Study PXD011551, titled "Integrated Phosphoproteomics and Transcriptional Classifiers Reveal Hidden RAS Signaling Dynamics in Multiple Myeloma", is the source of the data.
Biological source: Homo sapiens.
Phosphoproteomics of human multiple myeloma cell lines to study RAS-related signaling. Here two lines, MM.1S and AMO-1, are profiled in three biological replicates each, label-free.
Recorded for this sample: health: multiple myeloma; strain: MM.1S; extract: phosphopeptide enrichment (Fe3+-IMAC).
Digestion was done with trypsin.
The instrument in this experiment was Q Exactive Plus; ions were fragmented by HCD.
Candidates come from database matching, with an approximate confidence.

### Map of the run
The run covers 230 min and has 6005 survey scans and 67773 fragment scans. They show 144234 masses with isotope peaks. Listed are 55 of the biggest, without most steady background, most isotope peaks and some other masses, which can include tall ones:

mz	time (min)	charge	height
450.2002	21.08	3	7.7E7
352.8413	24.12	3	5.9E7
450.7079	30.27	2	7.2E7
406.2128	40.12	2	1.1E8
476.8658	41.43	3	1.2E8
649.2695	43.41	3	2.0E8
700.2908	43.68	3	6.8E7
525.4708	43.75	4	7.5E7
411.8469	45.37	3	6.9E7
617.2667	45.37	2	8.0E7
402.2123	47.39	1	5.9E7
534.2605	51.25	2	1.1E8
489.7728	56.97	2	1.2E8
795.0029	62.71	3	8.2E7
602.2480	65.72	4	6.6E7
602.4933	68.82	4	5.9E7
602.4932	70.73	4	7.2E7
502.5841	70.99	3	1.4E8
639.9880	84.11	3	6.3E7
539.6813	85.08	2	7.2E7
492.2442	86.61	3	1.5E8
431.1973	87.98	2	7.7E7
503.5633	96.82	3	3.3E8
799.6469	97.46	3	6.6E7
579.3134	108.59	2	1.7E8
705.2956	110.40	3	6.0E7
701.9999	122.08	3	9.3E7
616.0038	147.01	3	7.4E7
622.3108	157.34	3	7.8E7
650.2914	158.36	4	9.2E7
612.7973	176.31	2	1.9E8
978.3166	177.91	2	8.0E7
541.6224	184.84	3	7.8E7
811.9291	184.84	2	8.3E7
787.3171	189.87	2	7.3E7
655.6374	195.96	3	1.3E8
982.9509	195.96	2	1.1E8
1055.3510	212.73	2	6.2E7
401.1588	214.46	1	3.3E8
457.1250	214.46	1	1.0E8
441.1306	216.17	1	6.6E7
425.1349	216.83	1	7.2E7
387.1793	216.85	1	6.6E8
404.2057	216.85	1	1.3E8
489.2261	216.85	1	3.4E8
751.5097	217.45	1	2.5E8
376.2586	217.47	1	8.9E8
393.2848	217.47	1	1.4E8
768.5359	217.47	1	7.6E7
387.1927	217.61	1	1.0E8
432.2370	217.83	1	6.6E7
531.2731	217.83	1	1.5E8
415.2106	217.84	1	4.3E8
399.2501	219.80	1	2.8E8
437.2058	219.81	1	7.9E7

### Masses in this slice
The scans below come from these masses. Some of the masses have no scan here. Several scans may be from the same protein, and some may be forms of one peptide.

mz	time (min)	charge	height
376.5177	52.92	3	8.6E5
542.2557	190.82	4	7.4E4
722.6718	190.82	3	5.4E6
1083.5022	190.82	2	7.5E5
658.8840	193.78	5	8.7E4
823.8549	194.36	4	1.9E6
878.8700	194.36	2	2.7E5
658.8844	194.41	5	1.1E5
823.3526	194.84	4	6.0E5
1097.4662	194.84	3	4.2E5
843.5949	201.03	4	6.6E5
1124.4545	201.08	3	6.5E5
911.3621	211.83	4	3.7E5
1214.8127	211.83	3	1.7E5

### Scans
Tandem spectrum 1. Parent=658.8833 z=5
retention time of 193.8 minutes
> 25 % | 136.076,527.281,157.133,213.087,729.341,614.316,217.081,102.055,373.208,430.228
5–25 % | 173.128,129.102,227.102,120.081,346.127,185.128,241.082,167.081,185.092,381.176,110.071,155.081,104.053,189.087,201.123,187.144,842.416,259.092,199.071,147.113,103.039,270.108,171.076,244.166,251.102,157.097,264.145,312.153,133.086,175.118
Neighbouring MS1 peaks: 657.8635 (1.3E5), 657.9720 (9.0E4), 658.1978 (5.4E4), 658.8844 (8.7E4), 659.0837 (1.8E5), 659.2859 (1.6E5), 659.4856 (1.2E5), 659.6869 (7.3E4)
First choice: ALSEEMADTLEEGSASPTS[Phospho]PDYSLDSPGPEK
Certainty: 25%
Competing matches: ALSEEMADTLEEGSAS[Phospho]PTSPDYSLDSPGPEK (25%); ALS[Phospho]EEMADTLEEGSASPTSPDYSLDSPGPEK (15%); ALSEEMADTLEEGSASPTSPDY[Phospho]SLDSPGPEK (10%); none of these (25%)
Localization is not certain.
Protein: SAM and SH3 domain-containing protein 3 (SASH3, O75995), if the peptide is right
Annotation, taking the likeliest candidate:
102.055 → imm E
104.053 → imm M
129.102 → y1-H2O
136.076 → imm Y
147.113 → y1
155.081 → internal-PG
157.097 → internal-SP-CO
157.133 → a2
167.081 → internal-SP-H2O
173.128 → internal-LS-CO
185.092 → internal-SP
185.128 → b2
189.087 → internal-SE-CO
199.071 → internal-SE-H2O
201.123 → internal-LS
213.087 → internal-PD
217.081 → internal-SE
227.102 → internal-PE
241.082 → internal-EE-H2O
244.166 → a3
251.102 → internal-YS
259.092 → internal-EE
264.145 → y5 2+
346.127 → internal-SEE
373.208 → y3
381.176 → internal-PGPE
430.228 → y4
527.281 → y5
614.316 → y6
729.341 → y7
842.416 → y8

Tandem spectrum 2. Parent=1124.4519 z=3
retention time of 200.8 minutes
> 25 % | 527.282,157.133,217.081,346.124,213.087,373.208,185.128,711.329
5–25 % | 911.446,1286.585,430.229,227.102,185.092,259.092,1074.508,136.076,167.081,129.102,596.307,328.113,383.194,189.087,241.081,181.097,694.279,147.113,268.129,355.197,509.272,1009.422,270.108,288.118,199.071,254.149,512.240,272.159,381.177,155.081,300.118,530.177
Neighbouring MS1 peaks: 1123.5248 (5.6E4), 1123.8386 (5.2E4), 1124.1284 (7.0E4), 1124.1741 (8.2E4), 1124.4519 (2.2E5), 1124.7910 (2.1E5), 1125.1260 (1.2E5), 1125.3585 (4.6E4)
First choice: ALSEEMADTLEEGSASPTS[Phospho]PDYSLDS[Phospho]PGPEK selected as M+1
Certainty: 40%
Competing matches: ALSEEMADTLEEGSAS[Phospho]PTSPDYSLDS[Phospho]PGPEK selected as M+1 (25%); ALSEEMADT[Phospho]LEEGSASPTSPDYSLDS[Phospho]PGPEK selected as M+1 (5%); ALSEEMADTLEEGSASPT[Phospho]SPDYSLDS[Phospho]PGPEK selected as M+1 (5%); none of these (25%)
Localization is not certain.
Protein: SAM and SH3 domain-containing protein 3 (SASH3, O75995), if the peptide is right
Annotation, taking the likeliest candidate:
129.102 → y1-H2O
136.076 → imm Y
147.113 → y1
155.081 → internal-PG
157.133 → a2
167.081 → internal-SP-H2O
185.092 → internal-SP
185.128 → b2
189.087 → internal-SE-CO
199.071 → internal-SE-H2O
213.087 → internal-PD
217.081 → internal-SE
227.102 → internal-PE
241.081 → internal-EE-H2O
254.149 → b3-H2O
259.092 → internal-EE
270.108 → internal-ADT-H2O
272.159 → b3
288.118 → internal-ADT
328.113 → internal-SEE-H2O
346.124 → internal-SEE
355.197 → y3-H2O
373.208 → y3
381.177 → internal-PGPE
383.194 → b4-H2O
430.229 → y4
509.272 → y5-H2O
527.282 → y5
596.307 → y6-H3PO4
694.279 → y6
711.329 → y7-H3PO4
911.446 → y9-H3PO4
1009.422 → y9
1074.508 → y10-H3PO4
1286.585 → y12-H3PO4

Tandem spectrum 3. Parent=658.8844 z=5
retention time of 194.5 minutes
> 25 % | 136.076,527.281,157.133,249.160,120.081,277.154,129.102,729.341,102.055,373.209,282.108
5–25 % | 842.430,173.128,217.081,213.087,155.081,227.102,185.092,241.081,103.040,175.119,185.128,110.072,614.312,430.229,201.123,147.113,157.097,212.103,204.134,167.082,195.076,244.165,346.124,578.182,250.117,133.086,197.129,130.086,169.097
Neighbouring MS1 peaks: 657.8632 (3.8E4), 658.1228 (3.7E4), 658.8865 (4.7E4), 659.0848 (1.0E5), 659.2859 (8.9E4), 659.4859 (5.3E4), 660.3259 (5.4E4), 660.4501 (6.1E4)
First choice: ALSEEMADTLEEGSASPTS[Phospho]PDYSLDSPGPEK
Certainty: 25%
Competing matches: ALSEEMADTLEEGSAS[Phospho]PTSPDYSLDSPGPEK (25%); ALS[Phospho]EEMADTLEEGSASPTSPDYSLDSPGPEK (10%); ALSEEMADTLEEGSASPTSPDY[Phospho]SLDSPGPEK (10%); none of these (30%)
Localization is not certain.
Protein: SAM and SH3 domain-containing protein 3 (SASH3, O75995), if the peptide is right
Annotation, taking the likeliest candidate:
102.055 → imm E
129.102 → y1-H2O
130.086 → y1-NH3
136.076 → imm Y
147.113 → y1
155.081 → internal-PG
157.097 → internal-SP-CO
157.133 → a2
167.082 → internal-SP-H2O
173.128 → internal-LS-CO
185.092 → internal-SP
185.128 → b2
201.123 → internal-LS
213.087 → internal-PD
217.081 → internal-SE
227.102 → internal-PE
244.165 → a3
346.124 → internal-SEE
373.209 → y3
430.229 → y4
527.281 → y5
578.182 → internal-PTS[Phospho]PD
614.312 → y6
729.341 → y7
842.430 → y8

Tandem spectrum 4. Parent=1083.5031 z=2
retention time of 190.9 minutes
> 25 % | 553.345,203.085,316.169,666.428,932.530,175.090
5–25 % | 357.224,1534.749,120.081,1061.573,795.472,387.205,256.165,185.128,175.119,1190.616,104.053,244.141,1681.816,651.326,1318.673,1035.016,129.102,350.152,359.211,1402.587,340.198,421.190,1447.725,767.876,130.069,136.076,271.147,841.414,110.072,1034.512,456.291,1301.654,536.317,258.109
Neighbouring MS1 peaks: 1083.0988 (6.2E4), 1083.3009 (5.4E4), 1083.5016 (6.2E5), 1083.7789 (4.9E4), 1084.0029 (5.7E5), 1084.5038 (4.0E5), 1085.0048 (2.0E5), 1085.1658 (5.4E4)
First choice: MALAFSEQEEHELPVLS[Phospho]R
Certainty: 99%
Protein: SAM and SH3 domain-containing protein 3 (SASH3, O75995)
Annotation:
104.053 → imm M
110.072 → imm H
120.081 → imm F
175.090 → a2
175.119 → y1
185.128 → internal-AL
203.085 → b2
244.141 → y2-H3PO4
256.165 → internal-ALA
258.109 → internal-EQ
316.169 → b3
357.224 → y3-H3PO4
359.211 → a4
387.205 → b4
456.291 → y4-H3PO4
553.345 → y5-H3PO4
651.326 → y5
666.428 → y6-H3PO4
767.876 → y13-H3PO4 2+
795.472 → y7-H3PO4
841.414 → y14-H3PO4 2+
932.530 → y8-H3PO4
1034.512 → precursor-H3PO4 2+
1035.016 → precursor-H3PO4 2+ isotope
1061.573 → y9-H3PO4
1190.616 → y10-H3PO4
1318.673 → y11-H3PO4
1402.587 → b12
1447.725 → y12-H3PO4
1534.749 → y13-H3PO4
1681.816 → y14-H3PO4

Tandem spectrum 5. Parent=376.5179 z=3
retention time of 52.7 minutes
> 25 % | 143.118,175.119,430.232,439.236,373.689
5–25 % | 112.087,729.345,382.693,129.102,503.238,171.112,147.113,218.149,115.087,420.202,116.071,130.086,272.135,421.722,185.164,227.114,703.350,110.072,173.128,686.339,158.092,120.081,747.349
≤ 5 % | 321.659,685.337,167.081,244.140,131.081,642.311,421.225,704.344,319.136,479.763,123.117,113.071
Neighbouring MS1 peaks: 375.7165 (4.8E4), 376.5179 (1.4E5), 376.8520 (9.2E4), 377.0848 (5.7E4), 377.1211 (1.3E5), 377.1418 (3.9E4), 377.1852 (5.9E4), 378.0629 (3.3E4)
First choice: AVISRT[Phospho]MNR
Certainty: 60%
Competing matches: AVIS[Phospho]RTMNR (35%)
Localization is not certain.
Protein: SAM and SH3 domain-containing protein 3 (SASH3, O75995)
Annotation, taking the likeliest candidate:
112.087 → imm R-NH3
143.118 → a2
158.092 → y1-NH3
171.112 → b2
175.119 → y1
244.140 → internal-SR
272.135 → y2-NH3
373.689 → y6-H3PO4 2+
420.202 → y3
430.232 → y7-H3PO4 2+
479.763 → y8-H3PO4 2+
503.238 → y4-H3PO4

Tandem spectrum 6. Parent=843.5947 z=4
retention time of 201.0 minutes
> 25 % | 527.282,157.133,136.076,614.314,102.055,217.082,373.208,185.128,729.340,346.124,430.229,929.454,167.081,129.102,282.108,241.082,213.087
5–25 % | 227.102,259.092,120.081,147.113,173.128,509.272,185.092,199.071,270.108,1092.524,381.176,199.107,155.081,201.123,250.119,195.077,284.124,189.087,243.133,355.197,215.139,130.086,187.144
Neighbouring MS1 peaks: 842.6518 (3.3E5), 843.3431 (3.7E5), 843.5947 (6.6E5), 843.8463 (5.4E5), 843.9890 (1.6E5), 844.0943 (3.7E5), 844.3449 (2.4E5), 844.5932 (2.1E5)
First choice: ALSEEMADTLEEGSAS[Phospho]PTS[Phospho]PDYSLDSPGPEK selected as M+1
Certainty: 30%
Competing matches: ALSEEMADTLEEGSAS[Phospho]PT[Phospho]SPDYSLDSPGPEK selected as M+1 (5%); ALSEEMADTLEEGS[Phospho]ASPTS[Phospho]PDYSLDSPGPEK selected as M+1 (5%); ALSEEMADTLEEGS[Phospho]AS[Phospho]PTSPDYSLDSPGPEK selected as M+1 (5%); none of these (55%)
Localization is not certain.
Protein: SAM and SH3 domain-containing protein 3 (SASH3, O75995), if the peptide is right
Annotation, taking the likeliest candidate:
102.055 → imm E
129.102 → y1-H2O
130.086 → y1-NH3
136.076 → imm Y
147.113 → y1
155.081 → internal-PG
157.133 → a2
167.081 → internal-SP-H2O
173.128 → internal-LS-CO
185.092 → internal-SP
185.128 → b2
187.144 → internal-TL-CO
189.087 → internal-SE-CO
199.071 → internal-SE-H2O
199.107 → internal-PT
201.123 → internal-LS
213.087 → internal-PD
215.139 → internal-TL
217.082 → internal-SE
227.102 → internal-PE
241.082 → internal-EE-H2O
243.133 → internal-LE
259.092 → internal-EE
284.124 → internal-GPE
346.124 → internal-SEE
355.197 → y3-H2O
373.208 → y3
381.176 → internal-PGPE
430.229 → y4
509.272 → y5-H2O
527.282 → y5
614.314 → y6
729.340 → y7
929.454 → y9
1092.524 → y10

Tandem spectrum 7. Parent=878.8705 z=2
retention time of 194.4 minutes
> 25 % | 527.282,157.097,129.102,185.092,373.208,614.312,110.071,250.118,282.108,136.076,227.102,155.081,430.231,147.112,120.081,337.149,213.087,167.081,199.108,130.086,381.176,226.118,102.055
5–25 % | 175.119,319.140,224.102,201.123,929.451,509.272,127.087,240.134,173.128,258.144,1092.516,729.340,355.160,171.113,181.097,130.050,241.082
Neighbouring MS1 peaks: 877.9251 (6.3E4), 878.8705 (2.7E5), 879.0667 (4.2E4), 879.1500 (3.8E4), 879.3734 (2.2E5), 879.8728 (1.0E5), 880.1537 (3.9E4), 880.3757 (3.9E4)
First choice: SPTS[Phospho]PDYSLDSPGPEK
Certainty: 60%
Competing matches: SPT[Phospho]SPDYSLDSPGPEK (25%); S[Phospho]PTSPDYSLDSPGPEK (15%)
Localization is not certain.
Protein: SAM and SH3 domain-containing protein 3 (SASH3, O75995)
Annotation, taking the likeliest candidate:
102.055 → imm E
127.087 → internal-PG-CO
129.102 → y1-H2O
130.086 → y1-NH3
136.076 → imm Y
147.112 → y1
155.081 → internal-PG
157.097 → a2
167.081 → b2-H2O
171.113 → internal-PT-CO
173.128 → internal-SL-CO
181.097 → internal-PT-H2O
185.092 → b2
199.108 → internal-PT
201.123 → internal-SL
213.087 → internal-PD
227.102 → internal-PE
258.144 → a3
355.160 → b4-H3PO4
373.208 → y3
381.176 → internal-PGPE
430.231 → y4
509.272 → y5-H2O
527.282 → y5
614.312 → y6
729.340 → y7
929.451 → y9
1092.516 → y10

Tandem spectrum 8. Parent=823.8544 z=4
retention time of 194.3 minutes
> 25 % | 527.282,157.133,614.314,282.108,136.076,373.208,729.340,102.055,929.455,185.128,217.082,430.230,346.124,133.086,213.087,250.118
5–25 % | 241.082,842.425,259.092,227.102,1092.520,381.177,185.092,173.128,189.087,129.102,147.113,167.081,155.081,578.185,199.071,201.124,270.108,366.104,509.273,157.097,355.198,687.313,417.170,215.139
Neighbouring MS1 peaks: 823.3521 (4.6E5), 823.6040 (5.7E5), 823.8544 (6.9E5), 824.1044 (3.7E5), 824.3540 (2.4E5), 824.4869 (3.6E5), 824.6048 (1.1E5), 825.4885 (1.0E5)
First choice: ALSEEMADTLEEGSASPTS[Phospho]PDYSLDSPGPEK selected as M+2
Certainty: 70%
Competing matches: ALSEEMADTLEEGSAS[Phospho]PTSPDYSLDSPGPEK selected as M+2 (10%); none of these (20%)
Localization is not certain.
Protein: SAM and SH3 domain-containing protein 3 (SASH3, O75995), if the peptide is right
Annotation, taking the likeliest candidate:
102.055 → imm E
129.102 → y1-H2O
136.076 → imm Y
147.113 → y1
155.081 → internal-PG
157.097 → internal-SP-CO
157.133 → a2
167.081 → internal-SP-H2O
173.128 → internal-LS-CO
185.092 → internal-SP
185.128 → b2
189.087 → internal-SE-CO
199.071 → internal-SE-H2O
201.124 → internal-LS
213.087 → internal-PD
215.139 → internal-TL
217.082 → internal-SE
227.102 → internal-PE
241.082 → internal-EE-H2O
259.092 → internal-EE
346.124 → internal-SEE
355.198 → y3-H2O
366.104 → internal-PTS[Phospho]
373.208 → y3
381.177 → internal-PGPE
430.230 → y4
509.273 → y5-H2O
527.282 → y5
578.185 → internal-PTS[Phospho]PD
614.314 → y6
687.313 → y13-H3PO4 2+
729.340 → y7
842.425 → y8
929.455 → y9
1092.520 → y10

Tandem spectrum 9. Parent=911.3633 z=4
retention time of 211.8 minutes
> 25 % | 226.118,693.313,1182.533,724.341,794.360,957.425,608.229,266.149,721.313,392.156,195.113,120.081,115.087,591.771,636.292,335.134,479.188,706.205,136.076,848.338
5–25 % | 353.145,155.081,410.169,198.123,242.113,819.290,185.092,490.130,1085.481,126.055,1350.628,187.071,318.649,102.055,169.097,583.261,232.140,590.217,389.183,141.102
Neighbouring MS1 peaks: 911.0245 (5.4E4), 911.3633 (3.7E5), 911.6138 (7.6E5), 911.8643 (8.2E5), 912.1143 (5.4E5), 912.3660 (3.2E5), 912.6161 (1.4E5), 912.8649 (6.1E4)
First choice: [Gln->pyro-Glu]-QAST[Phospho]GS[Phospho]ELC[Carbamidomethyl]SPSPGSGSFGEEPPAPQYTGPFC[Carbamidomethyl]GR
Certainty: 25%
Competing matches: [Gln->pyro-Glu]-QAS[Phospho]TGS[Phospho]ELC[Carbamidomethyl]SPSPGSGSFGEEPPAPQYTGPFC[Carbamidomethyl]GR (25%); [Gln->pyro-Glu]-QAS[Phospho]TGSELC[Carbamidomethyl]SPS[Phospho]PGSGSFGEEPPAPQYTGPFC[Carbamidomethyl]GR (10%); [Gln->pyro-Glu]-QAS[Phospho]TGSELC[Carbamidomethyl]S[Phospho]PSPGSGSFGEEPPAPQYTGPFC[Carbamidomethyl]GR (10%); none of these (30%)
Localization is not certain.
Protein: SAM and SH3 domain-containing protein 3 (SASH3, O75995), if the peptide is right
Annotation, taking the likeliest candidate:
102.055 → imm E
120.081 → imm F
136.076 → imm Y
141.102 → internal-PA-CO
155.081 → a2
169.097 → internal-PA
185.092 → internal-SP
187.071 → internal-GE
195.113 → internal-PP
198.123 → internal-PQ-CO
226.118 → internal-PQ
232.140 → y2
242.113 → a3
266.149 → internal-PPA
318.649 → y5 2+
353.145 → b4-H3PO4
389.183 → internal-PQY
410.169 → b5-H3PO4
490.130 → b5-H2O
583.261 → y10-NH3 2+
591.771 → y10 2+
636.292 → y5
693.313 → y6
706.205 → b7-H3PO4
724.341 → y13 2+
794.360 → y7
819.290 → b8-H3PO4
957.425 → y8
1085.481 → y9
1182.533 → y10
1350.628 → y12

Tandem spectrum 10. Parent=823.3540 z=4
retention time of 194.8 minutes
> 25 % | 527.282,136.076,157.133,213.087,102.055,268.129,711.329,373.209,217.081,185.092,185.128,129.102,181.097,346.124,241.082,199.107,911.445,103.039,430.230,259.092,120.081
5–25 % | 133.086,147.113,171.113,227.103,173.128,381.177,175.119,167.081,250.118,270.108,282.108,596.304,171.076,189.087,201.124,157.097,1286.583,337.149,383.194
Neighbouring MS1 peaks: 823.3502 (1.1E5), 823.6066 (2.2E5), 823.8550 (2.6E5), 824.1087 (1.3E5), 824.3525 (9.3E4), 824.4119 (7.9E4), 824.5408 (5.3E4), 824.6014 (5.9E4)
First choice: ALSEEMADTLEEGSASPTSPDYSLDS[Phospho]PGPEK
Certainty: 90%
Protein: SAM and SH3 domain-containing protein 3 (SASH3, O75995)
Annotation:
102.055 → imm E
129.102 → y1-H2O
136.076 → imm Y
147.113 → y1
157.097 → internal-SP-CO
157.133 → a2
167.081 → internal-SP-H2O
171.076 → internal-TS-H2O
171.113 → internal-PT-CO
173.128 → internal-LS-CO
181.097 → internal-PT-H2O
185.092 → internal-SP
185.128 → b2
189.087 → internal-TS
199.107 → internal-PT
201.124 → internal-LS
213.087 → internal-PD
217.081 → internal-SE
227.103 → internal-PE
241.082 → internal-EE-H2O
259.092 → internal-EE
346.124 → internal-SEE
373.209 → y3
381.177 → internal-PGPE
383.194 → b4-H2O
430.230 → y4
527.282 → y5
596.304 → y6-H3PO4
711.329 → y7-H3PO4
911.445 → y9-H3PO4
1286.583 → y12-H3PO4

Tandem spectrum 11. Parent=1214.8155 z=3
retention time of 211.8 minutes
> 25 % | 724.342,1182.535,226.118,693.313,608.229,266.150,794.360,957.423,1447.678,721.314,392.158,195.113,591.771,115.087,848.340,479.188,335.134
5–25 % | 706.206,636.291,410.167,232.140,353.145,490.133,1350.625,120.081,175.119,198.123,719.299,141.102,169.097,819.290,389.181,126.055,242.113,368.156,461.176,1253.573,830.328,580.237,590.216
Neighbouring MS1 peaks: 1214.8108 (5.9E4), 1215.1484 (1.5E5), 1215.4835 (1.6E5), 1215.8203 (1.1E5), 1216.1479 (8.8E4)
First choice: [Gln->pyro-Glu]-QAS[Phospho]TGSELC[Carbamidomethyl]SPS[Phospho]PGSGSFGEEPPAPQYTGPFC[Carbamidomethyl]GR
Certainty: 20%
Competing matches: [Gln->pyro-Glu]-QAS[Phospho]TGSELC[Carbamidomethyl]S[Phospho]PSPGSGSFGEEPPAPQYTGPFC[Carbamidomethyl]GR (20%); [Gln->pyro-Glu]-QAS[Phospho]TGS[Phospho]ELC[Carbamidomethyl]SPSPGSGSFGEEPPAPQYTGPFC[Carbamidomethyl]GR (15%); [Gln->pyro-Glu]-QAST[Phospho]GS[Phospho]ELC[Carbamidomethyl]SPSPGSGSFGEEPPAPQYTGPFC[Carbamidomethyl]GR (10%); none of these (35%)
Localization is not certain.
Protein: SAM and SH3 domain-containing protein 3 (SASH3, O75995), if the peptide is right
Annotation, taking the likeliest candidate:
120.081 → imm F
141.102 → internal-PA-CO
169.097 → internal-PA
175.119 → y1
195.113 → internal-PP
198.123 → internal-PQ-CO
226.118 → internal-PQ
232.140 → y2
242.113 → internal-PGS
266.150 → internal-PPA
353.145 → b4-H3PO4
389.181 → internal-PQY
410.167 → b5-H3PO4
490.133 → b5-H2O
591.771 → y10 2+
636.291 → y5
693.313 → y6
706.206 → b7-H2O
724.342 → y13 2+
794.360 → y7
819.290 → b8-H2O
957.423 → y8
1182.535 → y10
1253.573 → y11
1350.625 → y12
1447.678 → y13

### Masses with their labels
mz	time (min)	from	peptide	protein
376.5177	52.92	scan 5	AVISRT[Phospho]MNR (site uncertain)	SASH3
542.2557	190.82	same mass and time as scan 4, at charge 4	MALAFSEQEEHELPVLS[Phospho]R	SASH3
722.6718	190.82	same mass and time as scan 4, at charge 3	MALAFSEQEEHELPVLS[Phospho]R	SASH3
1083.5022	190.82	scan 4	MALAFSEQEEHELPVLS[Phospho]R	SASH3
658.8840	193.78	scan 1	ALSEEMADTLEEGSASPTS[Phospho]PDYSLDSPGPEK (only a guess)	SASH3, if the peptide is right
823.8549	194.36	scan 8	ALSEEMADTLEEGSASPTS[Phospho]PDYSLDSPGPEK selected as M+2 (uncertain)	SASH3, if the peptide is right
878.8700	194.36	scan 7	SPTS[Phospho]PDYSLDSPGPEK (site uncertain)	SASH3
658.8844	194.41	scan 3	ALSEEMADTLEEGSASPTS[Phospho]PDYSLDSPGPEK (only a guess)	SASH3, if the peptide is right
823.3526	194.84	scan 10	ALSEEMADTLEEGSASPTSPDYSLDS[Phospho]PGPEK	SASH3
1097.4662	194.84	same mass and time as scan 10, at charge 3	ALSEEMADTLEEGSASPTSPDYSLDS[Phospho]PGPEK	SASH3
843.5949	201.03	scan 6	ALSEEMADTLEEGSAS[Phospho]PTS[Phospho]PDYSLDSPGPEK selected as M+1 (only a guess)	SASH3, if the peptide is right
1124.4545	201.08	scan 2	ALSEEMADTLEEGSASPTS[Phospho]PDYSLDS[Phospho]PGPEK selected as M+1 (only a guess)	SASH3, if the peptide is right
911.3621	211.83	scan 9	[Gln->pyro-Glu]-QAST[Phospho]GS[Phospho]ELC[Carbamidomethyl]SPSPGSGSFGEEPPAPQYTGPFC[Carbamidomethyl]GR (only a guess)	SASH3, if the peptide is right
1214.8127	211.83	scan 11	[Gln->pyro-Glu]-QAS[Phospho]TGSELC[Carbamidomethyl]SPS[Phospho]PGSGSFGEEPPAPQYTGPFC[Carbamidomethyl]GR (only a guess)	SASH3, if the peptide is right

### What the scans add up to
- Scans 4, 5, 7 and 10: 4 peptides of SAM and SH3 domain-containing protein 3 (SASH3, O75995). These scans cover residues 78-86 and 95-143 of its 380 residues. Scans 1, 2, 3, 6, 8, 9 and 11 may belong here too.